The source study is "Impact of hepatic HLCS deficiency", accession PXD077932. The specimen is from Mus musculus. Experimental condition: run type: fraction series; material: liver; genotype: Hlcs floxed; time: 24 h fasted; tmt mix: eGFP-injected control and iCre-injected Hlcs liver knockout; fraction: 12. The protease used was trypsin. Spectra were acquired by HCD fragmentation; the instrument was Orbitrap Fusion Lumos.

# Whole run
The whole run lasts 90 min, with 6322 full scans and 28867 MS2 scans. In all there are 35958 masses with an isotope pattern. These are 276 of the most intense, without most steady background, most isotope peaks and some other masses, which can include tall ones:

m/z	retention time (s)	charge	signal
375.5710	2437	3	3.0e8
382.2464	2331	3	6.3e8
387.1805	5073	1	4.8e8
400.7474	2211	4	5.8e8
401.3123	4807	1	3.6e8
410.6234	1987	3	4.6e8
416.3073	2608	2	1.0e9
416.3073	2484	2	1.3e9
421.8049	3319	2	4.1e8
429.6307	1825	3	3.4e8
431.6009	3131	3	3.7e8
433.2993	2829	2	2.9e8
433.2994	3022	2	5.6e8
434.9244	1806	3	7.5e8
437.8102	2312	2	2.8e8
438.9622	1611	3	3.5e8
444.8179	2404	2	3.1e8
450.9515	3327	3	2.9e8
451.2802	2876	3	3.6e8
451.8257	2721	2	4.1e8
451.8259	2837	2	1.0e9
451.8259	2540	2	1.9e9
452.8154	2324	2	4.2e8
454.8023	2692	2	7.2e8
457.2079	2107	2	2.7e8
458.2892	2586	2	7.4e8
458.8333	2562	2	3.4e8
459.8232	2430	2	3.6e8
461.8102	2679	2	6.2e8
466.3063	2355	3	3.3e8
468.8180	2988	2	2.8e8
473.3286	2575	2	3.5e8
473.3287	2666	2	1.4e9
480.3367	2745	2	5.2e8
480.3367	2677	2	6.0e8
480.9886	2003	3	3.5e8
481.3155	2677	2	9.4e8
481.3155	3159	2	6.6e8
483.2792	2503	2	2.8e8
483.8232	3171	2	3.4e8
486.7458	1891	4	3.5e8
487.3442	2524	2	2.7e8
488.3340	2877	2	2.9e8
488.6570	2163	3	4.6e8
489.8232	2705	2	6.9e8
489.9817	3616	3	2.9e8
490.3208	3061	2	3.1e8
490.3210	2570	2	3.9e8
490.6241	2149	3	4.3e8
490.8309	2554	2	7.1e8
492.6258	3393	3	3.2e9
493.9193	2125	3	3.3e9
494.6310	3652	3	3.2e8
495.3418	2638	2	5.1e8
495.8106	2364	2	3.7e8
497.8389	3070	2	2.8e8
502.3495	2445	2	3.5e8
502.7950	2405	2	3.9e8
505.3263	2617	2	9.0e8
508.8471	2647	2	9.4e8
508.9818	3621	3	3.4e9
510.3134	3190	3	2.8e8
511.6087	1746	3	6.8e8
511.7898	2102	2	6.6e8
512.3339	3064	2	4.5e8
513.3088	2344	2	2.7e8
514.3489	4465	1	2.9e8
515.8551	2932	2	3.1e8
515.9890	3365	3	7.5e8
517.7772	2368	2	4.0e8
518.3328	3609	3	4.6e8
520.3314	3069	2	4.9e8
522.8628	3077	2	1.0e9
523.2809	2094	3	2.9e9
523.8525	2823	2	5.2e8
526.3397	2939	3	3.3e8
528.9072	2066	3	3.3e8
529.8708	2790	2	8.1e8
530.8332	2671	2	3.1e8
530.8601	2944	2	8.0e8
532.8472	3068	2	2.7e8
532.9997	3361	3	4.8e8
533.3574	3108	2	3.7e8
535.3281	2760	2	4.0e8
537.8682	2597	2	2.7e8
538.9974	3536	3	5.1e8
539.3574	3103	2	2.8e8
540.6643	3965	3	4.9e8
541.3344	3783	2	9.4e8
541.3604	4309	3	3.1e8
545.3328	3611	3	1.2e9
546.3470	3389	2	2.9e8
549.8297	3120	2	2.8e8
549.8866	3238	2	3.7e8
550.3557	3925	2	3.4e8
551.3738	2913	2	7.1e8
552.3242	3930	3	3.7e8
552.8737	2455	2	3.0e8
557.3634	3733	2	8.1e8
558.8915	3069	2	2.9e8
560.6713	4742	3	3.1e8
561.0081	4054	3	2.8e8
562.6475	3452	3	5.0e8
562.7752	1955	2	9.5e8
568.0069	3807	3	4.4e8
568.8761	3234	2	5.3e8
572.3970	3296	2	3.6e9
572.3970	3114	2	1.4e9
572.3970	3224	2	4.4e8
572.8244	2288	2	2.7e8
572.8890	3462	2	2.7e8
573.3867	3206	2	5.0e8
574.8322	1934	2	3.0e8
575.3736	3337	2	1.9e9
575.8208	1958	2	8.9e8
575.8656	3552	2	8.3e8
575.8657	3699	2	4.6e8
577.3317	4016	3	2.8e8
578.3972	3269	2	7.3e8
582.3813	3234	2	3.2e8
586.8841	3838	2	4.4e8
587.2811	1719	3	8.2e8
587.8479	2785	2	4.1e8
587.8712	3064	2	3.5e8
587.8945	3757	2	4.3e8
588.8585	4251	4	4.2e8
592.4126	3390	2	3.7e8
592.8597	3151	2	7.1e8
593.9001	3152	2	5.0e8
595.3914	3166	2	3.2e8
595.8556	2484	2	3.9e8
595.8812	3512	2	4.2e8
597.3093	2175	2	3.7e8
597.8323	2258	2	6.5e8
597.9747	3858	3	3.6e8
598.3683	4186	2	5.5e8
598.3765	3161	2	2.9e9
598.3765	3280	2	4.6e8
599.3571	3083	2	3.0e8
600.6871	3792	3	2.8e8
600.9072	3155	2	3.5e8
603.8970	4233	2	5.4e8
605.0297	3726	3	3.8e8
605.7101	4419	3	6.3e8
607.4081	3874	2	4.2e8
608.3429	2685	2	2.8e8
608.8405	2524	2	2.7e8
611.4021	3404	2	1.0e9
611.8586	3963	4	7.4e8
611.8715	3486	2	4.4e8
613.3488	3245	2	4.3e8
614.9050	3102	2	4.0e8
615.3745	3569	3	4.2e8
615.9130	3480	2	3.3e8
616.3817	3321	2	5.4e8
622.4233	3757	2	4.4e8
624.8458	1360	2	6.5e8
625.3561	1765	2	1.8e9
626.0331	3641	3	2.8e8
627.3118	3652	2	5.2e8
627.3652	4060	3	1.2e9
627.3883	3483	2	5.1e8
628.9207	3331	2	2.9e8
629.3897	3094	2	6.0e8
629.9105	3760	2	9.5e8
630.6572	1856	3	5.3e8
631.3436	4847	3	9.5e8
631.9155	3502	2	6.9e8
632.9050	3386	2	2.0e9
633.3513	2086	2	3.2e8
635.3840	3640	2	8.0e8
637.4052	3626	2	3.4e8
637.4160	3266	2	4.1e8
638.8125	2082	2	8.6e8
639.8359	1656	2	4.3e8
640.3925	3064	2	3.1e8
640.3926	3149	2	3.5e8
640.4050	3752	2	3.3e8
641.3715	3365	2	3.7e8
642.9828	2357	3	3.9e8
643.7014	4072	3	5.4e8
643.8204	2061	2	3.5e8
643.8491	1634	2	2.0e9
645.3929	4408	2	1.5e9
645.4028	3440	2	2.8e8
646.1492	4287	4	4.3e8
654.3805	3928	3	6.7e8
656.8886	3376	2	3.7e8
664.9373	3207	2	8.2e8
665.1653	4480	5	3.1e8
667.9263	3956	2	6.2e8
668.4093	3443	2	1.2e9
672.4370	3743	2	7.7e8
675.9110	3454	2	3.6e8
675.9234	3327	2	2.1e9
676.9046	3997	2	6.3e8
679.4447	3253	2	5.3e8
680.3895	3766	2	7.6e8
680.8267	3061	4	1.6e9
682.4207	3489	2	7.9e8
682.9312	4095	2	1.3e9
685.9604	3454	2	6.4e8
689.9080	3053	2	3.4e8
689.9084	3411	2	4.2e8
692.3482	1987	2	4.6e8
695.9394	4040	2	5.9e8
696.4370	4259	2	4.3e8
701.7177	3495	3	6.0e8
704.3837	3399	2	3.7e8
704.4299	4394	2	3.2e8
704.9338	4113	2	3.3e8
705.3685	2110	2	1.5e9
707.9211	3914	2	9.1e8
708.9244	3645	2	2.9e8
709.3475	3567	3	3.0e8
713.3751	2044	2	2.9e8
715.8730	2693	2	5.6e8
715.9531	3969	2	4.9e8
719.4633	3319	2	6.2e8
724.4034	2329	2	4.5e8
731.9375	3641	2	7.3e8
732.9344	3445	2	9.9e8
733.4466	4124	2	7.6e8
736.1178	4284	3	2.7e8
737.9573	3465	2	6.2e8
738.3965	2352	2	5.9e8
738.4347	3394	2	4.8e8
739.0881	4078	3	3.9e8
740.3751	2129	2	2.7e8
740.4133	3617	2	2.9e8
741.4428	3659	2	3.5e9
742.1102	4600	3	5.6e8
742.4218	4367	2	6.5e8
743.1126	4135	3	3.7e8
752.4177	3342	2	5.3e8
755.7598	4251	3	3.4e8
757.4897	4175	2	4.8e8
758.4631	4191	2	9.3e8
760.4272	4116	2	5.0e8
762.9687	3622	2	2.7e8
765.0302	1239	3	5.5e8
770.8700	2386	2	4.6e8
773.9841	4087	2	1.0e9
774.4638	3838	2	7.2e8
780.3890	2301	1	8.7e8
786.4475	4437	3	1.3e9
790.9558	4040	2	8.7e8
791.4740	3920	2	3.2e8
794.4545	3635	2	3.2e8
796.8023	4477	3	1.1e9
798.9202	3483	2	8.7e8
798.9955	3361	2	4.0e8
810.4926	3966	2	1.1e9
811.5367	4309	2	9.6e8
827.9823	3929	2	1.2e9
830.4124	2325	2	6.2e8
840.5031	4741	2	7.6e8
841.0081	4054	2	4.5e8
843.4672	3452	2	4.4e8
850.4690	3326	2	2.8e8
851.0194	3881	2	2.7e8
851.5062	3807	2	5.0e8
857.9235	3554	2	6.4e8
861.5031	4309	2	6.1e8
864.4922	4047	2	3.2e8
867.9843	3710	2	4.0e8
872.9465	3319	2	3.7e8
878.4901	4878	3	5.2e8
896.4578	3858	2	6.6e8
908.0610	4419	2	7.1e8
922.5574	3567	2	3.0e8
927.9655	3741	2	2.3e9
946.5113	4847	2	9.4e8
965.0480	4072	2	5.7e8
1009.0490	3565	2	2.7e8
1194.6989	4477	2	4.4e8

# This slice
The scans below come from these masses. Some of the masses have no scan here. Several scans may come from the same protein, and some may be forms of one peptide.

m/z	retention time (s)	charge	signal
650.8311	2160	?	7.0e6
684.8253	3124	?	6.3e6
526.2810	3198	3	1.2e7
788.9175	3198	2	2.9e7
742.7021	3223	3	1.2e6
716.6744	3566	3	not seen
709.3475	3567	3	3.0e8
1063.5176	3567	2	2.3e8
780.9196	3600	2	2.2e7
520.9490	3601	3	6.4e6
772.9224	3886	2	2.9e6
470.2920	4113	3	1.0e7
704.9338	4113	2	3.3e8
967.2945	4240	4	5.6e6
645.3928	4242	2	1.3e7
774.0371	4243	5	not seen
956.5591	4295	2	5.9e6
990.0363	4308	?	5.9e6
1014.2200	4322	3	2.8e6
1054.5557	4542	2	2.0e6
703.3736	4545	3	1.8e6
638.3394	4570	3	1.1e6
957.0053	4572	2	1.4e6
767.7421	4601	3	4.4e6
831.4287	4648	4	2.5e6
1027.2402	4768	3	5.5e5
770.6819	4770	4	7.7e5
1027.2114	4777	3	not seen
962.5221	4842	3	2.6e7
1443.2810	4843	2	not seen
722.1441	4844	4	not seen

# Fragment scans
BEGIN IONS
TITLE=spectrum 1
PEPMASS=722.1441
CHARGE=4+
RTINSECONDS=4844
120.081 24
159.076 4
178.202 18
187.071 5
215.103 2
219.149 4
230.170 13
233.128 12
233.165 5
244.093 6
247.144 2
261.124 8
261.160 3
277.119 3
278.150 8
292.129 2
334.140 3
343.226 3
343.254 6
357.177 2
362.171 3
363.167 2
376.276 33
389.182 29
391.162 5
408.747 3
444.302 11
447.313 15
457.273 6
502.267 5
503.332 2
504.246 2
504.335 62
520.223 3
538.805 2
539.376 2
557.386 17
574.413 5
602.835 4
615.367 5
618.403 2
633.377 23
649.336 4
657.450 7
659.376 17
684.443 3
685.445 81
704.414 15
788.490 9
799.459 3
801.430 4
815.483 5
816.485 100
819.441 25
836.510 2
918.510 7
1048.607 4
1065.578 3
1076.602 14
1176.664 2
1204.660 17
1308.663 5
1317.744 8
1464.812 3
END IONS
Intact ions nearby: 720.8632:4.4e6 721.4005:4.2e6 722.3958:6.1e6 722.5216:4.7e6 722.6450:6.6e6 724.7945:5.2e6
Rank 1: (+229.16)-LTLQMPYQLFIGGEFVDAEGAK(+229.16), 0.99
What each peak is: immonium F = 120.08, internal-GE-CO = 159.08, internal-GE = 187.07, internal-VD = 215.10, internal-FV-CO = 219.15, whole tag = 230.17, internal-PY-CO = 233.13, internal-LF-CO = 233.17, internal-GGE = 244.09, internal-FV = 247.14, internal-PY = 261.12, internal-LF = 261.16, internal-EF = 277.12, internal-YQ = 292.13, internal-GEF = 334.14, b1+ = 343.25, internal-IGGE = 357.18, internal-FVD = 362.17, y1+ = 376.28, internal-PYQ = 389.18, internal-GGEF = 391.16, b2+ = 444.30, y2+ = 447.31, internal-PYQL = 502.27, y3+ = 504.34, internal-QMPY = 520.22, b3-H2O+ = 539.38, b3+ = 557.39, y4-H2O+ = 615.37, y4+ = 633.38, internal-PYQLF = 649.34, a4+ = 657.45, b4+ = 685.45, y5+ = 704.41, a5+ = 788.49, b5-NH3+ = 799.46, y6-H2O+ = 801.43, b5+ = 816.49, y6+ = 819.44, y7+ = 918.51, a7+ = 1048.61, y8+ = 1065.58, b7+ = 1076.60, a8+ = 1176.66, b8+ = 1204.66, y11+ = 1308.66, b9+ = 1317.74, b10+ = 1464.81

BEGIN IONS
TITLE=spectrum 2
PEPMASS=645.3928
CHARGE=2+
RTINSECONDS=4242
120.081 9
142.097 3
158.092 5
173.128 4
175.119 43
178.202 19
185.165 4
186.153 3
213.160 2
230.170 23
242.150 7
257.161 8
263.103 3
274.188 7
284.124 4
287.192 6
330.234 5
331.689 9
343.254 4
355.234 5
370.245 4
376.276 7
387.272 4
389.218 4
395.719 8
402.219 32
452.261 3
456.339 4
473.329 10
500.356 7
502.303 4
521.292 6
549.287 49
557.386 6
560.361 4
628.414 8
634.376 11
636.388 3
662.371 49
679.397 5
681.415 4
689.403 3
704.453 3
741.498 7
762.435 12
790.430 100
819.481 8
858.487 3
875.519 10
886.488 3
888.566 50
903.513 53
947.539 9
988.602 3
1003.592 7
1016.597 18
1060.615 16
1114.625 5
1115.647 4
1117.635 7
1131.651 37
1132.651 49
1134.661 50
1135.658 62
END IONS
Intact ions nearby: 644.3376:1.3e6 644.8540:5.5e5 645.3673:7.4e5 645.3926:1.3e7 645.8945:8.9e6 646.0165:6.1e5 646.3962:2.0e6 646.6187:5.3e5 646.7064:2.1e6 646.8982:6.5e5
Rank 1: (+229.16)-GDFIQLLVR, 0.99
What each peak is: immonium F = 120.08, y1-NH3+ = 158.09, y1+ = 175.12, internal-LV-CO = 185.17, internal-LV = 213.16, whole tag = 230.17, internal-IQ = 242.15, y2-NH3+ = 257.16, internal-DF = 263.10, y2+ = 274.19, b1+ = 287.19, internal-IQL = 355.23, y3-NH3+ = 370.25, y3+ = 387.27, internal-FIQ = 389.22, b2+ = 402.22, y4+ = 500.36, y8++ = 502.30, a3+ = 521.29, b3+ = 549.29, y5+ = 628.41, a4+ = 634.38, parent-H2O++ = 636.39, b4+ = 662.37, y6+ = 741.50, a5+ = 762.44, b5+ = 790.43, a6+ = 875.52, b6-NH3+ = 886.49, y7+ = 888.57, b6+ = 903.51, a7+ = 988.60, y8+ = 1003.59, b7+ = 1016.60

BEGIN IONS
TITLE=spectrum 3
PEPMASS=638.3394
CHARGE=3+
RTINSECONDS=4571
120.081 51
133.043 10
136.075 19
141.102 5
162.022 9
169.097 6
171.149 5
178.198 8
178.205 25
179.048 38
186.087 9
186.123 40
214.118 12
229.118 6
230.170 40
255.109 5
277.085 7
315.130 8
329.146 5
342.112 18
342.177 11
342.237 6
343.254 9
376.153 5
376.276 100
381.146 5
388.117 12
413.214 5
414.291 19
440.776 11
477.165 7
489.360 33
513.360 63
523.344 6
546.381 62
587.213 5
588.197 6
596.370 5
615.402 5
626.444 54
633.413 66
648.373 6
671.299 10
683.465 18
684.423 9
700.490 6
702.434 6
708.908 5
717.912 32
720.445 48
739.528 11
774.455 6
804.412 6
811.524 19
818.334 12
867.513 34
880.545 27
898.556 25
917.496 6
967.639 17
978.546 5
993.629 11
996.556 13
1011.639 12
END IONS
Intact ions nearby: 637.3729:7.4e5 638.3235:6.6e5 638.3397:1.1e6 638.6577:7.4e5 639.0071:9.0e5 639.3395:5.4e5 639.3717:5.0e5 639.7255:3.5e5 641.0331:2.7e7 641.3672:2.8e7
Rank 1: (+229.16)-IAVIGQSLFGQEVYC(+57.02), 0.99
What each peak is: immonium F = 120.08, immonium C(cam) = 133.04, immonium Y = 136.08, y1+ = 179.05, whole tag = 230.17, internal-GQE = 315.13, y2+ = 342.11, b1+ = 343.25, b2+ = 414.29, b3+ = 513.36, b4+ = 626.44, b5+ = 683.47, b6+ = 811.52, b7-H2O+ = 880.55, b7+ = 898.56, b8-H2O+ = 993.63, b8+ = 1011.64

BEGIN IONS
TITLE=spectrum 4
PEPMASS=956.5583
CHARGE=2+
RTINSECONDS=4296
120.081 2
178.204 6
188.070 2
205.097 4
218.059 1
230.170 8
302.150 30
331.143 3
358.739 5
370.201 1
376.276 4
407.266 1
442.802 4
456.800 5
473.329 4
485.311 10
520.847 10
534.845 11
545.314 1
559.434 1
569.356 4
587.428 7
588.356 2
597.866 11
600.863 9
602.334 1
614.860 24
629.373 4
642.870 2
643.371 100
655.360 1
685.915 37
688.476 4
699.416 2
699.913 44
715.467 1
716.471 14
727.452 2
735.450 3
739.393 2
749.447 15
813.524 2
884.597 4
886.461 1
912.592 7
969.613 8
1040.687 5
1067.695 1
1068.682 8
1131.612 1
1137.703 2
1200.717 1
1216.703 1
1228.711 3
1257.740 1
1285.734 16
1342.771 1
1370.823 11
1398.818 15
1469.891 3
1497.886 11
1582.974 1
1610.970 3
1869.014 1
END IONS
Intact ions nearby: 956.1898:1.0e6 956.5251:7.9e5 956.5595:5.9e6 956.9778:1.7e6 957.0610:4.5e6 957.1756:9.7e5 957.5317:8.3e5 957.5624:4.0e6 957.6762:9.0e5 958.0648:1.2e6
Rank 1: (+229.16)-K(+229.16)EPVGVC(+57.02)GIVIPW, 0.99
What each peak is: y1+ = 205.10, internal-C(+57.02)G = 218.06, whole tag = 230.17, y2+ = 302.15, internal-C(+57.02)GI = 331.14, b6++ = 534.85, a1+ = 559.43, b1+ = 587.43, b7++ = 614.86, b8++ = 643.37, a2+ = 688.48, b9++ = 699.91, b2+ = 716.47, b10++ = 749.45, b3+ = 813.52, a4+ = 884.60, b4+ = 912.59, b5+ = 969.61, a6+ = 1040.69, b6+ = 1068.68, a7+ = 1200.72, b7+ = 1228.71, a8+ = 1257.74, b8+ = 1285.73, a9+ = 1370.82, b9+ = 1398.82, a10+ = 1469.89, b10+ = 1497.89, a11+ = 1582.97, b11+ = 1610.97

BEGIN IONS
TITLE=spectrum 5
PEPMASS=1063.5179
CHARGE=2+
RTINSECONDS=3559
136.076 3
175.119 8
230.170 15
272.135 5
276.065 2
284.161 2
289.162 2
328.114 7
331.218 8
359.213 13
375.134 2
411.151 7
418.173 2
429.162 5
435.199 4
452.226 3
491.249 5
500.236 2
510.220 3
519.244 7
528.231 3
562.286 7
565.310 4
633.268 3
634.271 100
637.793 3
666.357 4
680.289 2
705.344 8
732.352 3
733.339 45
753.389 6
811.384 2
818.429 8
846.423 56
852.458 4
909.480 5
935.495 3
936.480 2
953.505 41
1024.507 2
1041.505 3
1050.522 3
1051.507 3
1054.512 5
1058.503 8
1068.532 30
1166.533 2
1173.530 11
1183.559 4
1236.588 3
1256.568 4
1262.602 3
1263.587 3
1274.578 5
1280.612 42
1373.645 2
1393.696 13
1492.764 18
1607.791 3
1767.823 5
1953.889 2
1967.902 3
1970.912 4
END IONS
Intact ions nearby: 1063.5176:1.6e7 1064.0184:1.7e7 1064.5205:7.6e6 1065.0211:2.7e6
Rank 1: (+229.16)-EC(+57.02)DVLPDDTVSTLYNR, 0.99
What each peak is: immonium Y = 136.08, y1+ = 175.12, whole tag = 230.17, y2-NH3+ = 272.14, internal-C(+57.02)D = 276.07, y2+ = 289.16, internal-PDD = 328.11, a1+ = 331.22, b1+ = 359.21, internal-C(+57.02)DV = 375.13, internal-PDDT = 429.16, y3-NH3+ = 435.20, y3+ = 452.23, a2+ = 491.25, b2+ = 519.24, internal-PDDTV = 528.23, y4+ = 565.31, b3+ = 634.27, y5+ = 666.36, a4+ = 705.34, b4+ = 733.34, y6+ = 753.39, a5+ = 818.43, b5+ = 846.42, y7+ = 852.46, y8-H2O+ = 935.50, y8-NH3+ = 936.48, y8+ = 953.51, y9-H2O+ = 1050.52, y9-NH3+ = 1051.51, parent-H2O++ = 1054.51, b7+ = 1058.50, y9+ = 1068.53, y10-NH3+ = 1166.53, b8+ = 1173.53, y10+ = 1183.56, b9-H2O+ = 1256.57, y11-H2O+ = 1262.60, y11-NH3+ = 1263.59, b9+ = 1274.58, y11+ = 1280.61, b10+ = 1373.65, y12+ = 1393.70, y13+ = 1492.76, y14+ = 1607.79, y15+ = 1767.82

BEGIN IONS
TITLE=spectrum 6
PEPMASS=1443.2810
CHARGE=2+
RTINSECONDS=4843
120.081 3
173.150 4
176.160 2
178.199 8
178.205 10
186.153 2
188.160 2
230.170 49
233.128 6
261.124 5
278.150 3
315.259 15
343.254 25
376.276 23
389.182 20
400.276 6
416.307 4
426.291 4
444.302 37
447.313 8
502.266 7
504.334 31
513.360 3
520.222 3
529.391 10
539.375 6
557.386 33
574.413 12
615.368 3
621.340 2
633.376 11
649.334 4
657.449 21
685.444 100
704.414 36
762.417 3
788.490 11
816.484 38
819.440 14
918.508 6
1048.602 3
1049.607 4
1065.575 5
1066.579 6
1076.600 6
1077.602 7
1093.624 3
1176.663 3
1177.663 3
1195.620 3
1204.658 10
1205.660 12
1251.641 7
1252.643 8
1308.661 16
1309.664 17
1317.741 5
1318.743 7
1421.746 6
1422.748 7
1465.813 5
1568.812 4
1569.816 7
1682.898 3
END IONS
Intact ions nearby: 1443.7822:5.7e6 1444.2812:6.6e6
Same neutral mass as scan 1, in a different charge state and at about the same time. The peaks in common include that scan's y2+, y3+, y4+, y5+, y6+, y7+, y8+ and y11+.
Rank 1: (+229.16)-LTLQMPYQLFIGGEFVDAEGAK(+229.16), 0.99
What each peak is: immonium F = 120.08, whole tag = 230.17, internal-PY-CO = 233.13, internal-PY = 261.12, a1+ = 315.26, b1+ = 343.25, y1+ = 376.28, internal-PYQ = 389.18, a2+ = 416.31, b2-H2O+ = 426.29, b2+ = 444.30, y2+ = 447.31, internal-PYQL = 502.27, y3+ = 504.33, internal-QMPY = 520.22, a3+ = 529.39, b3-H2O+ = 539.38, b3+ = 557.39, y4-H2O+ = 615.37, y4+ = 633.38, internal-PYQLF = 649.33, a4+ = 657.45, b4+ = 685.44, y5+ = 704.41, internal-PYQLFI = 762.42, a5+ = 788.49, b5+ = 816.48, y6+ = 819.44, y7+ = 918.51, a7+ = 1048.60, a7+ isotope = 1049.61, y8+ = 1065.58, y8+ isotope = 1066.58, b7+ = 1076.60, b7+ isotope = 1077.60, a8+ = 1176.66, a8+ isotope = 1177.66, b8+ = 1204.66, b8+ isotope = 1205.66, y10+ = 1251.64, y10+ isotope = 1252.64, y11+ = 1308.66, y11+ isotope = 1309.66, b9+ = 1317.74, b9+ isotope = 1318.74, y12+ = 1421.75, y12+ isotope = 1422.75, y13+ = 1568.81, y13+ isotope = 1569.82

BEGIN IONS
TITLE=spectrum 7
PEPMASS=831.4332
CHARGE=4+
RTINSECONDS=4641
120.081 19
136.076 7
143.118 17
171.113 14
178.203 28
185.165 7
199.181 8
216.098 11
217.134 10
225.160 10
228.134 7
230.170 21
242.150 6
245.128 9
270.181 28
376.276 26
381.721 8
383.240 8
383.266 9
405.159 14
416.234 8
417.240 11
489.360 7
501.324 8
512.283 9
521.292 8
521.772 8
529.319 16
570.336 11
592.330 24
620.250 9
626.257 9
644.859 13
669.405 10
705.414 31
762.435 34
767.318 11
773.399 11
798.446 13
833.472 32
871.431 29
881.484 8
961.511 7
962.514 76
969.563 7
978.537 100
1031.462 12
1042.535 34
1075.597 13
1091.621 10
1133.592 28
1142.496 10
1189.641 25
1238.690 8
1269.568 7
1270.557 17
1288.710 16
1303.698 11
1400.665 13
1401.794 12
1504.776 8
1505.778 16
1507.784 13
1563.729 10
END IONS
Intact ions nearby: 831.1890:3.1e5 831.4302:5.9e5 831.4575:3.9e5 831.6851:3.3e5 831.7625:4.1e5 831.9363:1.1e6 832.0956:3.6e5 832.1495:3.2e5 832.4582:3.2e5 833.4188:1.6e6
Rank 1: (+229.16)-YQALGAELNVLPFC(+57.02)SQFIPM(+15.99)EVINAPR, 0.99
What each peak is: immonium F = 120.08, immonium Y = 136.08, whole tag = 230.17, internal-ALG = 242.15, internal-PFC(+57.02) = 405.16, b2+ = 521.29, y9++ = 521.77, y5+ = 570.34, b3+ = 592.33, internal-PFC(+57.02)SQ = 620.25, y6+ = 669.41, b4+ = 705.41, b5+ = 762.44, internal-PFC(+57.02)SQF = 767.32, y7+ = 798.45, b6+ = 833.47, y8-CH4SO+ = 881.48, b7+ = 962.51, y9-CH4SO+ = 978.54, y9+ = 1042.54, b8+ = 1075.60, y10-CH4SO+ = 1091.62, b9+ = 1189.64, y11-CH4SO+ = 1238.69, b10+ = 1288.71, b11+ = 1401.79

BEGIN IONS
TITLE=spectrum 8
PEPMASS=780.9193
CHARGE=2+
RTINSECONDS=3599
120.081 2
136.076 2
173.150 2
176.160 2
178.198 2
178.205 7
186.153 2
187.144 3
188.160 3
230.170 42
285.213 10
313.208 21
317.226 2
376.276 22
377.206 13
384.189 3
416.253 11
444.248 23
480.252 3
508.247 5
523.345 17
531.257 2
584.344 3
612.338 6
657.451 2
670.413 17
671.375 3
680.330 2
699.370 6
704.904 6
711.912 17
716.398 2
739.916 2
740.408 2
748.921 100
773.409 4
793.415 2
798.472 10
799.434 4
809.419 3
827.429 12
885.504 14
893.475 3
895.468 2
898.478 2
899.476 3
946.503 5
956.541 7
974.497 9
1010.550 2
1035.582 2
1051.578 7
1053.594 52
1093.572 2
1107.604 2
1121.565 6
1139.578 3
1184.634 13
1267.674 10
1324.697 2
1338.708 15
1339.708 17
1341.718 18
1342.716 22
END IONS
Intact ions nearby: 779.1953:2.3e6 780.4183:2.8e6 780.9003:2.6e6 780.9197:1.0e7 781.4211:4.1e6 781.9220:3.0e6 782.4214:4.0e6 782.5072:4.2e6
Rank 1: (+229.16)-M(+15.99)MPASQFFK(+229.16), 0.99
What each peak is: immonium F = 120.08, whole tag = 230.17, y1+ = 376.28, b1+ = 377.21, internal-PASQ = 384.19, b2-CH4SO+ = 444.25, a2+ = 480.25, b2+ = 508.25, y2+ = 523.35, internal-PASQF = 531.26, b4-CH4SO+ = 612.34, y3+ = 670.41, b5-CH4SO+ = 699.37, parent-CH4SO++ = 748.92, y4+ = 798.47, b6-CH4SO+ = 827.43, y5+ = 885.50, y6+ = 956.54, b7-CH4SO+ = 974.50, y7-H2O+ = 1035.58, y7+ = 1053.59, b8-CH4SO+ = 1121.57, y8+ = 1184.63

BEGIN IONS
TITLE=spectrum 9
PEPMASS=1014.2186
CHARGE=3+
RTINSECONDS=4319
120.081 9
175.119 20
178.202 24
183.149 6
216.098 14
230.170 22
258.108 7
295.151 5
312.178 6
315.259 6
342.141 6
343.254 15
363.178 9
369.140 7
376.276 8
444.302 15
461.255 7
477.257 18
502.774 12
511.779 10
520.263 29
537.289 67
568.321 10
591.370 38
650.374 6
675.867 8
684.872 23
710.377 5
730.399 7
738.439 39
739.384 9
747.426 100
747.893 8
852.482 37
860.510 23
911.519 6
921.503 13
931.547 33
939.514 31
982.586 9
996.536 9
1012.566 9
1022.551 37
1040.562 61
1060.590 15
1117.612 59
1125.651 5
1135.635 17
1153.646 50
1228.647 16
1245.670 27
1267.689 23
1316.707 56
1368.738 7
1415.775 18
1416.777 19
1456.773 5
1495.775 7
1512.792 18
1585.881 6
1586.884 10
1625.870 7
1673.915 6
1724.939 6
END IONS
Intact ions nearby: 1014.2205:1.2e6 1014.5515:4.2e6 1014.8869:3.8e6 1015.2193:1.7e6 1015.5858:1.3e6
Rank 1: (+229.16)-LTFFNSTLNTSGLVAQGEALPIPGAHR, 0.99
What each peak is: immonium F = 120.08, y1+ = 175.12, internal-NT = 216.10, whole tag = 230.17, internal-GEA = 258.11, y2-NH3+ = 295.15, y2+ = 312.18, a1+ = 315.26, b1+ = 343.25, internal-PGAH = 363.18, b2+ = 444.30, y5-NH3+ = 520.26, y5+ = 537.29, b3+ = 591.37, y6+ = 650.37, y7-NH3+ = 730.40, b4+ = 738.44, y7+ = 747.43, b5+ = 852.48, y8+ = 860.51, a6+ = 911.52, b6-H2O+ = 921.50, y9+ = 931.55, b6+ = 939.51, a7+ = 1012.57, b7-H2O+ = 1022.55, b7+ = 1040.56, y10+ = 1060.59, y11+ = 1117.61, a8+ = 1125.65, b8-H2O+ = 1135.64, b8+ = 1153.65, y12-NH3+ = 1228.65, y12+ = 1245.67, b9+ = 1267.69, y13+ = 1316.71, b10+ = 1368.74, y14+ = 1415.78, y14+ isotope = 1416.78, b12-NH3+ = 1495.78, b12+ = 1512.79, y16+ = 1585.88, y16+ isotope = 1586.88, b13+ = 1625.87, b14+ = 1724.94

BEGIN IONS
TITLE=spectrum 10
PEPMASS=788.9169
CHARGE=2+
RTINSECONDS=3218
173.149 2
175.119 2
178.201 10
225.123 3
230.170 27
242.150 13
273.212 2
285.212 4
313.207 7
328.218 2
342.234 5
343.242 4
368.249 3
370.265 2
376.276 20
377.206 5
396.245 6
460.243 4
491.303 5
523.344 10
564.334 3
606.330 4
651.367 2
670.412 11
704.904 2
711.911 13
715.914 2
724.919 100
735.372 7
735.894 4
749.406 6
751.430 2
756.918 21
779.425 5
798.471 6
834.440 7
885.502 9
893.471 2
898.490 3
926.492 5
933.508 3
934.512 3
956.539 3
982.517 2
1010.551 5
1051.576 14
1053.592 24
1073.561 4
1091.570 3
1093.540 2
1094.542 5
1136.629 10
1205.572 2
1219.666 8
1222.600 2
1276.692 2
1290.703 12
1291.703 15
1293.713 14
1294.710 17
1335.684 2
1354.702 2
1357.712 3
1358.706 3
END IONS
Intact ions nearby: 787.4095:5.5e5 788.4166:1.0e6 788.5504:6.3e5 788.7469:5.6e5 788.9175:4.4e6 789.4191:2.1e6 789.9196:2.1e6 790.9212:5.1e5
Relative to scan 8, the neutral mass is about 16.00 Da heavier. Shared peaks include that scan's b1+, y1+, y2+, y3+, y4+, y5+, y6+ and y7+.
Rank 1: (+229.16)-M(+15.99)M(+15.99)PASQFFK(+229.16), 0.99
What each peak is: whole tag = 230.17, y1+ = 376.28, b1+ = 377.21, b2-CH4SO+ = 460.24, y2+ = 523.34, y3+ = 670.41, parent-CH4SO++ = 756.92, y4+ = 798.47, y5+ = 885.50, y6+ = 956.54, y7+ = 1053.59, y8-CH4SO+ = 1136.63

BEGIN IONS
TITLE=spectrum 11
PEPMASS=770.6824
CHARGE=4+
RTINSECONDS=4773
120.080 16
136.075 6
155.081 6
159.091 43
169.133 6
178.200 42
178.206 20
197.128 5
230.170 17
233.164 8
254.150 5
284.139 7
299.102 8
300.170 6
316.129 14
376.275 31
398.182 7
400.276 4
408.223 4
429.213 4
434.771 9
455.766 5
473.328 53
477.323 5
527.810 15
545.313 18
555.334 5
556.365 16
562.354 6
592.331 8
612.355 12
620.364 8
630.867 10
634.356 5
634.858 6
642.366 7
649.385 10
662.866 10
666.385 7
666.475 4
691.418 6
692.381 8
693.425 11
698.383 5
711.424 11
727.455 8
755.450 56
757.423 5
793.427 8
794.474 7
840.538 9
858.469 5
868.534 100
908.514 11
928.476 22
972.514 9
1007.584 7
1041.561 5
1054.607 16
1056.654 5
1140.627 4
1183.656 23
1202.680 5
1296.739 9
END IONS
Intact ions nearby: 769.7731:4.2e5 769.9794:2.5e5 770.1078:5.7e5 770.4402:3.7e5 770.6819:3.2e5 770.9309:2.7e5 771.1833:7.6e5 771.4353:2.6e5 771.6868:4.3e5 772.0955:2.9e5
Rank 1: (+229.16)-VSEPLLWELFLQAGPVVNTHM(+15.99)PK(+229.16), 0.99
What each peak is: immonium F = 120.08, internal-GP = 155.08, immonium W = 159.09, internal-PV-CO = 169.13, internal-PV = 197.13, whole tag = 230.17, internal-GPV = 254.15, internal-LW = 300.17, internal-WE = 316.13, y1+ = 376.28, internal-LWE = 429.21, y2+ = 473.33, b3+ = 545.31, y3-CH4SO+ = 556.37, y3+ = 620.36, y10-CH4SO++ = 630.87, y9++ = 634.36, y9++ isotope = 634.86, b4+ = 642.37, y10++ = 662.87, y11-CH4SO++ = 666.39, y4-CH4SO+ = 693.43, y11++ = 698.38, a5+ = 727.46, b5+ = 755.45, y4+ = 757.42, y5-CH4SO+ = 794.47, a6+ = 840.54, y5+ = 858.47, b6+ = 868.53, y6-CH4SO+ = 908.51, y6+ = 972.51, y7-CH4SO+ = 1007.58, b7+ = 1054.61, b8+ = 1183.66, b9+ = 1296.74

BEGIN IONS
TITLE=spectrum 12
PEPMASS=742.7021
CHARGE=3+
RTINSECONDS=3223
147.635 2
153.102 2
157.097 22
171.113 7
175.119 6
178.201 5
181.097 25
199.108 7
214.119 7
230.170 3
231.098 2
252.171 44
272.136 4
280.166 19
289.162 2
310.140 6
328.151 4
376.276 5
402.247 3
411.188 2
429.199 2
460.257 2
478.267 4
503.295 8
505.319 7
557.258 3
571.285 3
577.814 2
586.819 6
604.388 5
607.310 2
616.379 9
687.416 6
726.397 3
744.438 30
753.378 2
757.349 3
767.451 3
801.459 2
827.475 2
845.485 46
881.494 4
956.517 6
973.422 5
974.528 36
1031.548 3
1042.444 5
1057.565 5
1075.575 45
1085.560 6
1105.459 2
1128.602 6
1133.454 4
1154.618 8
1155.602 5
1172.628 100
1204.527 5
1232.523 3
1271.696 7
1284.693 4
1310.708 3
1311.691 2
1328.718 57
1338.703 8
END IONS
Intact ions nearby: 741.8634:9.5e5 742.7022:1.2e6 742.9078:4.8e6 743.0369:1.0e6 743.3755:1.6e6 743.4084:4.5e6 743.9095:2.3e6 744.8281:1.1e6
Rank 1: LRGEDGESEC(+57.02)VINYVEK(+229.16), 0.90
What each peak is: whole tag = 230.17, y1+ = 376.28, y2+ = 505.32, b5+ = 571.29, y3+ = 604.39, b7+ = 757.35, y4+ = 767.45, y5+ = 881.49, b9+ = 973.42, a10+ = 1105.46, b10+ = 1133.45, a11+ = 1204.53, b11+ = 1232.52

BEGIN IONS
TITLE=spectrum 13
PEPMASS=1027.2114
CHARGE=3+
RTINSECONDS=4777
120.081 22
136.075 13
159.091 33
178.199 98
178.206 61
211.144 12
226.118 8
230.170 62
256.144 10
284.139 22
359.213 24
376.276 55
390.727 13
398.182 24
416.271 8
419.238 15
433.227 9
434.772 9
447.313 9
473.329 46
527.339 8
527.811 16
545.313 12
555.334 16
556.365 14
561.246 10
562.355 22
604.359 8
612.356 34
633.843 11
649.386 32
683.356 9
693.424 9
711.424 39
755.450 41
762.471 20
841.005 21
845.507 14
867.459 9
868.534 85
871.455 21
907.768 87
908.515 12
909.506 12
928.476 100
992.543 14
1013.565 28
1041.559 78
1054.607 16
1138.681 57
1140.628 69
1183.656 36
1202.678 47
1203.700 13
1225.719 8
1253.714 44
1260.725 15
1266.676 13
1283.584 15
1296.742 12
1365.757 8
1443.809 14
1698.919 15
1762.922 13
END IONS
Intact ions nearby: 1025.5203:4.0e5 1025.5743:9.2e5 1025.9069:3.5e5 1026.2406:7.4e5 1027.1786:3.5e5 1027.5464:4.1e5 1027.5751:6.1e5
Rank 1: (+229.16)-EPVGVC(+57.02)GIVIPWNYPLM(+15.99)M(+15.99)LSWK(+229.16), 0.99
What each peak is: immonium Y = 136.08, immonium W = 159.09, whole tag = 230.17, b1+ = 359.21, y1+ = 376.28, internal-PWN = 398.18, a3+ = 527.34, b3+ = 555.33, internal-PWNY = 561.25, y2+ = 562.36, b4+ = 612.36, y8++ = 633.84, y3+ = 649.39, b5+ = 711.42, y4+ = 762.47, y5-CH4SO+ = 845.51, b6+ = 871.46, y5+ = 909.51, b7+ = 928.48, y6-CH4SO+ = 992.54, a8+ = 1013.57, b8+ = 1041.56, b9+ = 1140.63, y8-CH4SO+ = 1202.68, a10+ = 1225.72, b10+ = 1253.71, y8+ = 1266.68, y12-CH4SO+ = 1762.92

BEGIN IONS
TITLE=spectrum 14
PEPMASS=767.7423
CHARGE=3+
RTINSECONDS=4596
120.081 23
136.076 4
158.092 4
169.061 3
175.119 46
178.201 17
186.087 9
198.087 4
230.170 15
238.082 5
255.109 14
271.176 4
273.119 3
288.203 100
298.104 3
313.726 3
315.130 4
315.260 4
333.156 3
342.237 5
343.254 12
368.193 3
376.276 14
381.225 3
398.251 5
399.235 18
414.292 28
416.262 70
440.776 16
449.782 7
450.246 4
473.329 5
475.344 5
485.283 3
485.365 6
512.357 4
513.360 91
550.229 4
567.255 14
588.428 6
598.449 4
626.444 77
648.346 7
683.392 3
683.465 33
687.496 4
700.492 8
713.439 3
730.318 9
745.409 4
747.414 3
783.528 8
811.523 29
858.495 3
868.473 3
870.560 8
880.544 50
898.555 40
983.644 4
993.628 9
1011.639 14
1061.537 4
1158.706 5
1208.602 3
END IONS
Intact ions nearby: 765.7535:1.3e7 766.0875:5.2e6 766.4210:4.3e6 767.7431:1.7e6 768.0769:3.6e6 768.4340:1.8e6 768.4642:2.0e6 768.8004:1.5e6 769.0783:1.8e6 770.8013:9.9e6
Relative to scan 3, this peptide measures about 388.21 Da heavier. The peaks in common include scan 3's b1+, b2+, b3+, b4+, b5+, b6+, b7+ and b8+. Shifted by that mass: that scan's y1+ to 567.26 (y4+ here), y2+ to 730.32 (y5+ here).
Rank 1: (+229.16)-IAVIGQSLFGQEVYC(+47.98)QLR, 0.90
What each peak is: immonium F = 120.08, immonium Y = 136.08, y1-NH3+ = 158.09, y1+ = 175.12, internal-GQ = 186.09, whole tag = 230.17, internal-GQS-H2O = 255.11, y2-NH3+ = 271.18, internal-GQS = 273.12, y2+ = 288.20, internal-GQE = 315.13, a1+ = 315.26, internal-FGQ = 333.16, b1+ = 343.25, y3-H2O+ = 398.25, y3-NH3+ = 399.24, b2+ = 414.29, y3+ = 416.26, a3+ = 485.37, b3+ = 513.36, y4-NH3+ = 550.23, y4+ = 567.26, a4+ = 598.45, b4+ = 626.44, b5+ = 683.47, y5+ = 730.32, a6+ = 783.53, b6+ = 811.52, a7+ = 870.56, b7-H2O+ = 880.54, b7+ = 898.56, a8+ = 983.64, b8-H2O+ = 993.63, b8+ = 1011.64, b9+ = 1158.71

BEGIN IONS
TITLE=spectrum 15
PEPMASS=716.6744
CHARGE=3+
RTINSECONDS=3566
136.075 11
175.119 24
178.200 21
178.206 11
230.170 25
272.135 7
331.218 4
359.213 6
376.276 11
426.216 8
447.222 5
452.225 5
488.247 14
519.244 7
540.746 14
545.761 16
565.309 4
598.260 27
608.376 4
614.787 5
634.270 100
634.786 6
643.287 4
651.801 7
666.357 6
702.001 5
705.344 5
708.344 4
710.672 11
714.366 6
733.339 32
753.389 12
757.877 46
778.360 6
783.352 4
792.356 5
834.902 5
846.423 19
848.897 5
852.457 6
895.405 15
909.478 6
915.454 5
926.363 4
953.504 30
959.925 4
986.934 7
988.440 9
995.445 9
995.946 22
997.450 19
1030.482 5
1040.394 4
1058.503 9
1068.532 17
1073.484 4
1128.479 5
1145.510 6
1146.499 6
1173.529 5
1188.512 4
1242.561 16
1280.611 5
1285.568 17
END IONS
Rank 1: no reliable match

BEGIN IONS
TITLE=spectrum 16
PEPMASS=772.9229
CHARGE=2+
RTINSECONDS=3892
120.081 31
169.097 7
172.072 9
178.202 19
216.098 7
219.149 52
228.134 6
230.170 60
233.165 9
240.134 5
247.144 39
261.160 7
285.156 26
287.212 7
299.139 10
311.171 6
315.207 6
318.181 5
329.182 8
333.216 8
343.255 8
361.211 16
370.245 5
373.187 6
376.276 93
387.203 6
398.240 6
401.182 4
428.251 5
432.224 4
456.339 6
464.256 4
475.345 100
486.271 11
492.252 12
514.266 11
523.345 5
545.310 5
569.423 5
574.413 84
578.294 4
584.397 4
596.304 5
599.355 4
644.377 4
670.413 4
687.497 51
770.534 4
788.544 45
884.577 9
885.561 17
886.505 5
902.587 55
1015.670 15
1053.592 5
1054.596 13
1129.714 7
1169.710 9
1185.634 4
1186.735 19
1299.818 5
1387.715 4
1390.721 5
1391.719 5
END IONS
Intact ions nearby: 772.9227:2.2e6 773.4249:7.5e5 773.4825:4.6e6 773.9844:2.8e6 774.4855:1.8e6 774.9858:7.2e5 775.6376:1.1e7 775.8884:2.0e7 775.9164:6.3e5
Compared with scan 8, this peptide measures about 15.99 Da lighter. Recurring here: that scan's y1+, y2+, y3+ and y7+. Shifted by that mass: that scan's b1+ to 361.21, b2+ to 492.25.
Rank 1: (+229.16)-MMPASQFFK(+229.16), 0.98
What each peak is: immonium F = 120.08, whole tag = 230.17, a1+ = 333.22, b1+ = 361.21, y1+ = 376.28, a2+ = 464.26, b2+ = 492.25, y2+ = 523.35, y3+ = 670.41, y7+ = 1053.59

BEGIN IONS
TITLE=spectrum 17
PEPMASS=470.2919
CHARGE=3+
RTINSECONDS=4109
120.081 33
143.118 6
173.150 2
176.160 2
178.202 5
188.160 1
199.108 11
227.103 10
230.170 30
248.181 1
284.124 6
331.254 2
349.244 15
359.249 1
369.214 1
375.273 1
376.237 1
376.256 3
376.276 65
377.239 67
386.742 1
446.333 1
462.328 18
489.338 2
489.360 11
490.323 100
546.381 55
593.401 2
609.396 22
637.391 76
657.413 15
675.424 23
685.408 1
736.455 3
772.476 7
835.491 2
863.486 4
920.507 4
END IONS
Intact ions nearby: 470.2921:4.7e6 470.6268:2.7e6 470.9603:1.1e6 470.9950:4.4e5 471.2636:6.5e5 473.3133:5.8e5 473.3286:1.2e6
Rank 1: (+229.16)-FLFPEGIK(+229.16), 0.99
What each peak is: immonium F = 120.08, internal-PE-CO = 199.11, internal-PE = 227.10, whole tag = 230.17, internal-PEG = 284.12, a1+ = 349.24, y1-NH3+ = 359.25, y1+ = 376.28, b1+ = 377.24, y5++ = 386.74, a2+ = 462.33, y2+ = 489.36, b2+ = 490.32, y3+ = 546.38, a3+ = 609.40, b3+ = 637.39, y4-H2O+ = 657.41, y4+ = 675.42, y5+ = 772.48, a5+ = 835.49, b5+ = 863.49, b6+ = 920.51

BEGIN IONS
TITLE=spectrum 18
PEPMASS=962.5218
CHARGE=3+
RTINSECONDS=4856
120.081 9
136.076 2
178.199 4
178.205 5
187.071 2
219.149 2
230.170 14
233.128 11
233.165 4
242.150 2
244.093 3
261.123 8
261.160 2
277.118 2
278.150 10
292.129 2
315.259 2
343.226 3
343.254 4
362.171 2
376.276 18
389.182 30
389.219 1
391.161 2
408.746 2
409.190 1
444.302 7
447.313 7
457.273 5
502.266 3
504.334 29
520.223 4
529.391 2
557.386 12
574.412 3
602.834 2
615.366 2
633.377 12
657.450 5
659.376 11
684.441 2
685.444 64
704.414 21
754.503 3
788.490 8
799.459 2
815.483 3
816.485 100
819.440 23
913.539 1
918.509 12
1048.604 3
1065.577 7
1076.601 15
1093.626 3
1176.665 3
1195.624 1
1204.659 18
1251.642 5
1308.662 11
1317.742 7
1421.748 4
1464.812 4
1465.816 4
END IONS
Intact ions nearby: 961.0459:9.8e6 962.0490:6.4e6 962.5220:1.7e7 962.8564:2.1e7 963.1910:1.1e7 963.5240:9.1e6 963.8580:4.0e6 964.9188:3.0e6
Same neutral mass as scan 1, in a different charge state and at about the same time. Shared peaks include that scan's y2+, y3+, y4+, y5+, y6+, y7+, y8+ and y11+.
Rank 1: (+229.16)-LTLQMPYQLFIGGEFVDAEGAK(+229.16), 0.99
What each peak is: immonium F = 120.08, immonium Y = 136.08, internal-GE = 187.07, whole tag = 230.17, internal-PY-CO = 233.13, internal-LF-CO = 233.17, internal-LQ = 242.15, internal-GGE = 244.09, internal-PY = 261.12, internal-LF = 261.16, internal-EF = 277.12, internal-YQ = 292.13, a1+ = 315.26, b1+ = 343.25, internal-FVD = 362.17, y1+ = 376.28, internal-PYQ = 389.18, internal-QLF = 389.22, internal-GGEF = 391.16, b2+ = 444.30, y2+ = 447.31, internal-PYQL = 502.27, y3+ = 504.33, internal-QMPY = 520.22, a3+ = 529.39, b3+ = 557.39, y4-H2O+ = 615.37, y4+ = 633.38, a4+ = 657.45, b4+ = 685.44, y5+ = 704.41, a5+ = 788.49, b5-NH3+ = 799.46, b5+ = 816.49, y6+ = 819.44, b6+ = 913.54, y7+ = 918.51, a7+ = 1048.60, y8+ = 1065.58, b7+ = 1076.60, a8+ = 1176.67, b8+ = 1204.66, y10+ = 1251.64, y11+ = 1308.66, b9+ = 1317.74, y12+ = 1421.75, b10+ = 1464.81, b10+ isotope = 1465.82

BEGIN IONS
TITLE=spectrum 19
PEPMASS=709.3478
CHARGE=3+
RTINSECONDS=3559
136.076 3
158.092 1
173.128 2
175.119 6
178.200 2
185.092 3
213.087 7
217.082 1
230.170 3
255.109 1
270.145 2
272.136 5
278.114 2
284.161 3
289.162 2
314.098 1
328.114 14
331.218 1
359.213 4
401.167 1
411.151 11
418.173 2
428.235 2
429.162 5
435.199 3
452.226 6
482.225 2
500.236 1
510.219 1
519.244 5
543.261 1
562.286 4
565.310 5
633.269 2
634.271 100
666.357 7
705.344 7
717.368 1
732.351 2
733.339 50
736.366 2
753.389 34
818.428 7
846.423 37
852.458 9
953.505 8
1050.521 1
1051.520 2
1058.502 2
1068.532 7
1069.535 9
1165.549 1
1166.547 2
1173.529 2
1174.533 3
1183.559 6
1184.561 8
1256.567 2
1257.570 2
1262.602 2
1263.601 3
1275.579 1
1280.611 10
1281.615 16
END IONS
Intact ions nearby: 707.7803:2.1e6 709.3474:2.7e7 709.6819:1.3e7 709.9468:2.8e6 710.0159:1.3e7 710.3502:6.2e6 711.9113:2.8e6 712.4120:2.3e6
Same neutral mass as scan 5, in a different charge state and at about the same time. Shared peaks include that scan's y4+, y5+, y6+, y7+, y8+, y9+, y10+ and y11+.
Rank 1: (+229.16)-EC(+57.02)DVLPDDTVSTLYNR, 0.99
What each peak is: immonium Y = 136.08, y1-NH3+ = 158.09, y1+ = 175.12, internal-PD-CO = 185.09, internal-PD = 213.09, internal-DT = 217.08, whole tag = 230.17, y2-NH3+ = 272.14, internal-YN = 278.11, y2+ = 289.16, internal-PDD = 328.11, a1+ = 331.22, b1+ = 359.21, internal-PDDT = 429.16, y3-NH3+ = 435.20, y3+ = 452.23, b2+ = 519.24, y4+ = 565.31, b3+ = 634.27, y5+ = 666.36, a4+ = 705.34, b4+ = 733.34, y6-NH3+ = 736.37, y6+ = 753.39, a5+ = 818.43, b5+ = 846.42, y7+ = 852.46, y8+ = 953.51, y9-H2O+ = 1050.52, b7+ = 1058.50, y9+ = 1068.53, y9+ isotope = 1069.54, y10-H2O+ = 1165.55, y10-H2O+ isotope = 1166.55, b8+ = 1173.53, b8+ isotope = 1174.53, y10+ = 1183.56, y10+ isotope = 1184.56, b9-H2O+ = 1256.57, b9-H2O+ isotope = 1257.57, y11-H2O+ = 1262.60, y11+ = 1280.61, y11+ isotope = 1281.62

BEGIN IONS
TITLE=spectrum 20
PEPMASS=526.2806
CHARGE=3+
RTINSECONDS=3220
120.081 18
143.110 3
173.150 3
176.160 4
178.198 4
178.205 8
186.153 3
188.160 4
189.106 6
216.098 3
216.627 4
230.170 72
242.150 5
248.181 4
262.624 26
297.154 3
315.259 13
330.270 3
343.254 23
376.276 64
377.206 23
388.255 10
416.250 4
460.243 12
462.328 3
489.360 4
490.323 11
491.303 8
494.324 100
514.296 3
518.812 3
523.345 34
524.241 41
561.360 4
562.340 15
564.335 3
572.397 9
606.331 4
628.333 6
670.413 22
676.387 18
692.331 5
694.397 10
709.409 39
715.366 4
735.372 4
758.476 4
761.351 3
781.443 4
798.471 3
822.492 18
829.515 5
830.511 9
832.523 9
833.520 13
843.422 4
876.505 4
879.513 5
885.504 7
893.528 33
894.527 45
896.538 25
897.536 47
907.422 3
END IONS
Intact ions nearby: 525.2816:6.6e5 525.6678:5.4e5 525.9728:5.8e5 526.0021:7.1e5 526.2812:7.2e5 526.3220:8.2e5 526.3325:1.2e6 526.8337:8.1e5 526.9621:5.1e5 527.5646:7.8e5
Same neutral mass as scan 10, in a different charge state and at about the same time. Shared peaks include scan 10's b1+, y1+, y2+, y3+, y4+ and y5+.
Rank 1: (+229.16)-M(+15.99)M(+15.99)PASQFFK(+229.16), 0.99
What each peak is: immonium F = 120.08, whole tag = 230.17, y1+ = 376.28, b1+ = 377.21, b2-CH4SO+ = 460.24, y2+ = 523.35, b2+ = 524.24, b4-CH4SO+ = 628.33, y3+ = 670.41, b4+ = 692.33, b5-CH4SO+ = 715.37, b5-H2O+ = 761.35, y4-NH3+ = 781.44, y4+ = 798.47, b6-CH4SO+ = 843.42, y5+ = 885.50, b6+ = 907.42

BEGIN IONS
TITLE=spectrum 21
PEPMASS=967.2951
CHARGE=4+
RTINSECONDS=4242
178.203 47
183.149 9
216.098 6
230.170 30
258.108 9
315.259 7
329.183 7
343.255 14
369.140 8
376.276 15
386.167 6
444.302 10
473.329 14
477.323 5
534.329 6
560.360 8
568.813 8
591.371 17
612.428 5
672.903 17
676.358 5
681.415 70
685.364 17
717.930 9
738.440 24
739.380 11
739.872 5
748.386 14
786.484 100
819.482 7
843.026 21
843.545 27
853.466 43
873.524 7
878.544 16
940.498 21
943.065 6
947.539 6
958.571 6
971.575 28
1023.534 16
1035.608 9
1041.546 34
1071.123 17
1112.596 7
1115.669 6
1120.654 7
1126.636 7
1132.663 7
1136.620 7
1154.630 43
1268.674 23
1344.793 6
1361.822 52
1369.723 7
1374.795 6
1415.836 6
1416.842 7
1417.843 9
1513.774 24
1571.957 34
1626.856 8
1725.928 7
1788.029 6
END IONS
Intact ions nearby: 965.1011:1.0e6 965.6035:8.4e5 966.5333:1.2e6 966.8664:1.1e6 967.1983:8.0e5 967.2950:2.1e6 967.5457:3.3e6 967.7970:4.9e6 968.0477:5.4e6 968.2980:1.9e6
Compared with scan 9, this peptide measures about 825.52 Da heavier. Shared peaks include that scan's b1+, b2+, b3+ and b4+.
Rank 1: (+229.16)-LTFFN(+0.98)STLNTSGLVAQGEALPIPGAHRPGLVTK(+229.16), 0.99
What each peak is: internal-NT = 216.10, whole tag = 230.17, internal-GEA = 258.11, a1+ = 315.26, internal-TLN = 329.18, b1+ = 343.26, y1+ = 376.28, internal-AQGE = 386.17, b2+ = 444.30, y2+ = 477.32, b3+ = 591.37, y11-NH3++ = 672.90, y11++ = 681.42, b4+ = 738.44, y13++ = 786.48, y14++ = 843.03, y6+ = 843.55, b5+ = 853.47, y15++ = 878.54, b6+ = 940.50, y16++ = 943.07, y17++ = 971.58, b7-H2O+ = 1023.53, y18++ = 1035.61, b7+ = 1041.55, y19++ = 1071.12, y20++ = 1120.65, a8+ = 1126.64, b8-H2O+ = 1136.62, b8+ = 1154.63, b9+ = 1268.67, y11-NH3+ = 1344.79, y11+ = 1361.82, b10+ = 1369.72, b12+ = 1513.77, y13+ = 1571.96, b13+ = 1626.86, b14+ = 1725.93

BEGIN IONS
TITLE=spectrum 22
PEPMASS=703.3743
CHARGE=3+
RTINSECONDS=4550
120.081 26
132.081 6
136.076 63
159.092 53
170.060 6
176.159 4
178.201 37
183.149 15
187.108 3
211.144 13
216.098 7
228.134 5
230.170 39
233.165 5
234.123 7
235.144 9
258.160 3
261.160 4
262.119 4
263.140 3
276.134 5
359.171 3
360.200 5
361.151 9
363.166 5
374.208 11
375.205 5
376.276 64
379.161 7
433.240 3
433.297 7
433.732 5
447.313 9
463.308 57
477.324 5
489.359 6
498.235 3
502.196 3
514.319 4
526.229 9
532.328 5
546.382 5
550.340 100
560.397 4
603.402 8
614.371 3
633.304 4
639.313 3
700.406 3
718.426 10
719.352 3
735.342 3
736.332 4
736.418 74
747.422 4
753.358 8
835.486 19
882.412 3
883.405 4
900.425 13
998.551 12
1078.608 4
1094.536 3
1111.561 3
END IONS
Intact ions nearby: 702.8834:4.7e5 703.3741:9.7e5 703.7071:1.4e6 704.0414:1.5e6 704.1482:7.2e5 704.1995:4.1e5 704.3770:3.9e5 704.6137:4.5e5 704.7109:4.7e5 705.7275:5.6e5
Rank 1: YSQFINFPIYVWSSK(+229.16), 0.99
What each peak is: immonium F = 120.08, immonium Y = 136.08, immonium W = 159.09, internal-PI-CO = 183.15, internal-PI = 211.14, internal-SQ = 216.10, internal-IN = 228.13, whole tag = 230.17, internal-FI-CO = 233.17, internal-NF-CO = 234.12, internal-YV-CO = 235.14, internal-FI = 261.16, internal-NF = 262.12, internal-YV = 263.14, internal-QF = 276.13, internal-NFP = 359.17, y4-NH3++ = 360.20, b3-H2O+ = 361.15, internal-SQF = 363.17, internal-PIY = 374.21, internal-FIN = 375.21, y1+ = 376.28, b3+ = 379.16, y2+ = 463.31, a4+ = 498.24, b4+ = 526.23, y3-H2O+ = 532.33, y3+ = 550.34, b5+ = 639.31, b6-H2O+ = 735.34, b6-NH3+ = 736.33, y4+ = 736.42, b6+ = 753.36, y5+ = 835.49, b7-H2O+ = 882.41, b7-NH3+ = 883.41, b7+ = 900.43, y6+ = 998.55

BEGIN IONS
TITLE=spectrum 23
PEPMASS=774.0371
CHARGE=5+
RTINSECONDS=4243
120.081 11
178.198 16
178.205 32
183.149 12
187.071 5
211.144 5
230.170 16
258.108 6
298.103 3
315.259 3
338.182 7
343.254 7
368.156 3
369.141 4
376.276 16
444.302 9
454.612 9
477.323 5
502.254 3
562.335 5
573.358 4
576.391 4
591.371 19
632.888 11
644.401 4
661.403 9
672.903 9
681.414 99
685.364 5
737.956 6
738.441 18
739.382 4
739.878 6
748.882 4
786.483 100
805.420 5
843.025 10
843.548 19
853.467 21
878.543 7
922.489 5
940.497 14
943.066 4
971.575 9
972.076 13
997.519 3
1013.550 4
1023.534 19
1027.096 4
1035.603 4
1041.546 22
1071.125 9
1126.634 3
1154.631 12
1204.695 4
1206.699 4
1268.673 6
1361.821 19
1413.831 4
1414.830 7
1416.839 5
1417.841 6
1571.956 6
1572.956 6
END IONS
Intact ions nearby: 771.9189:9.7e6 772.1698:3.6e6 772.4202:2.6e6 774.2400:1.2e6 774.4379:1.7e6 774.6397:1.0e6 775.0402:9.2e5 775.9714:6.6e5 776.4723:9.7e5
Same neutral mass as scan 21, in a different charge state and at about the same time. Shared peaks include scan 21's y13+, y13++, y14++, y15++, y16++, y17++, y18++ and y19++.
Rank 1: (+229.16)-LTFFN(+0.98)STLNTSGLVAQGEALPIPGAHRPGLVTK(+229.16), 0.99
What each peak is: immonium F = 120.08, internal-LP-CO = 183.15, internal-GE = 187.07, internal-LP = 211.14, whole tag = 230.17, internal-GEA = 258.11, a1+ = 315.26, b1+ = 343.25, y1+ = 376.28, b2+ = 444.30, y11+++ = 454.61, y2+ = 477.32, b3-H2O+ = 573.36, y3+ = 576.39, b3+ = 591.37, y10++ = 632.89, y11-NH3++ = 672.90, y11++ = 681.41, y12++ = 737.96, b4+ = 738.44, y13++ = 786.48, y14++ = 843.03, y6+ = 843.55, b5+ = 853.47, y15++ = 878.54, b6-H2O+ = 922.49, b6+ = 940.50, y16++ = 943.07, y17++ = 971.58, y17++ isotope = 972.08, a7+ = 1013.55, b7-H2O+ = 1023.53, y18-NH3++ = 1027.10, y18++ = 1035.60, b7+ = 1041.55, y19++ = 1071.13, a8+ = 1126.63, b8+ = 1154.63, b9+ = 1268.67, y11+ = 1361.82, y13+ = 1571.96, y13+ isotope = 1572.96

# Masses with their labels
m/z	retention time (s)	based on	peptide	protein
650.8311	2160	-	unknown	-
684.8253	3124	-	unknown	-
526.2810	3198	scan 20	(+229.16)-M(+15.99)M(+15.99)PASQFFK(+229.16)	Aldh1l1
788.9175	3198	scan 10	(+229.16)-M(+15.99)M(+15.99)PASQFFK(+229.16)	Aldh1l1
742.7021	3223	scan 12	LRGEDGESEC(+57.02)VINYVEK(+229.16)	Aldh1l1
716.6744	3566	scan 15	unknown	-
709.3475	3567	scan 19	(+229.16)-EC(+57.02)DVLPDDTVSTLYNR	Aldh1l1
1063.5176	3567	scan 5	(+229.16)-EC(+57.02)DVLPDDTVSTLYNR	Aldh1l1
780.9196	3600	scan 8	(+229.16)-M(+15.99)MPASQFFK(+229.16)	Aldh1l1
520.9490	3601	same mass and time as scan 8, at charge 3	(+229.16)-M(+15.99)MPASQFFK(+229.16)	Aldh1l1
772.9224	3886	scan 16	(+229.16)-MMPASQFFK(+229.16)	Aldh1l1
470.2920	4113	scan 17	(+229.16)-FLFPEGIK(+229.16)	Aldh1l1 (or a close relative)
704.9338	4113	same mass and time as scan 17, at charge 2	(+229.16)-FLFPEGIK(+229.16)	Aldh1l1 (or a close relative)
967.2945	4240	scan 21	(+229.16)-LTFFN(+0.98)STLNTSGLVAQGEALPIPGAHRPGLVTK(+229.16)	Aldh1l1
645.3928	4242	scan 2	(+229.16)-GDFIQLLVR	Aldh1l1
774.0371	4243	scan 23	(+229.16)-LTFFN(+0.98)STLNTSGLVAQGEALPIPGAHRPGLVTK(+229.16)	Aldh1l1
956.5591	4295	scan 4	(+229.16)-K(+229.16)EPVGVC(+57.02)GIVIPW	Aldh1l1
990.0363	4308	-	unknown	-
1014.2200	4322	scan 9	(+229.16)-LTFFNSTLNTSGLVAQGEALPIPGAHR	Aldh1l1
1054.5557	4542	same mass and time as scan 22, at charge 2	YSQFINFPIYVWSSK(+229.16)	Hsp90b1
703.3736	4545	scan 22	YSQFINFPIYVWSSK(+229.16)	Hsp90b1
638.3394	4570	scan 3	(+229.16)-IAVIGQSLFGQEVYC(+57.02)	Aldh1l1
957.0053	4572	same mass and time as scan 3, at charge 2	(+229.16)-IAVIGQSLFGQEVYC(+57.02)	Aldh1l1
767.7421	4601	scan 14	(+229.16)-IAVIGQSLFGQEVYC(+47.98)QLR	Aldh1l1
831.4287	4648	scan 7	(+229.16)-YQALGAELNVLPFC(+57.02)SQFIPM(+15.99)EVINAPR	Aldh1l1
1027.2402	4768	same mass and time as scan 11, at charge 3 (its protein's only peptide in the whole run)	(+229.16)-VSEPLLWELFLQAGPVVNTHM(+15.99)PK(+229.16)	Sf3b4 (rests on one peptide)
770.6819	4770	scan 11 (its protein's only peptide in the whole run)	(+229.16)-VSEPLLWELFLQAGPVVNTHM(+15.99)PK(+229.16)	Sf3b4 (rests on one peptide)
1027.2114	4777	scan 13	(+229.16)-EPVGVC(+57.02)GIVIPWNYPLM(+15.99)M(+15.99)LSWK(+229.16)	Aldh1l1
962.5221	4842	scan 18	(+229.16)-LTLQMPYQLFIGGEFVDAEGAK(+229.16)	Aldh1l1
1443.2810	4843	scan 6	(+229.16)-LTLQMPYQLFIGGEFVDAEGAK(+229.16)	Aldh1l1
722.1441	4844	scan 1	(+229.16)-LTLQMPYQLFIGGEFVDAEGAK(+229.16)	Aldh1l1

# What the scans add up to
- Scans 1, 2, 3, 4, 5, 6, 7, 8, 9, 10, 12, 13, 14, 16, 17, 18, 19, 20, 21 and 23: 13 peptides of Cytosolic 10-formyltetrahydrofolate dehydrogenase (Aldh1l1, Q8R0Y6). These scans cover residues 3-20, 73-99, 151-174, 242-274, 299-307, 385-393, 395-411, 416-437 and 561-583 of its 902 residues. 1 of the peptides could also come from a close relative.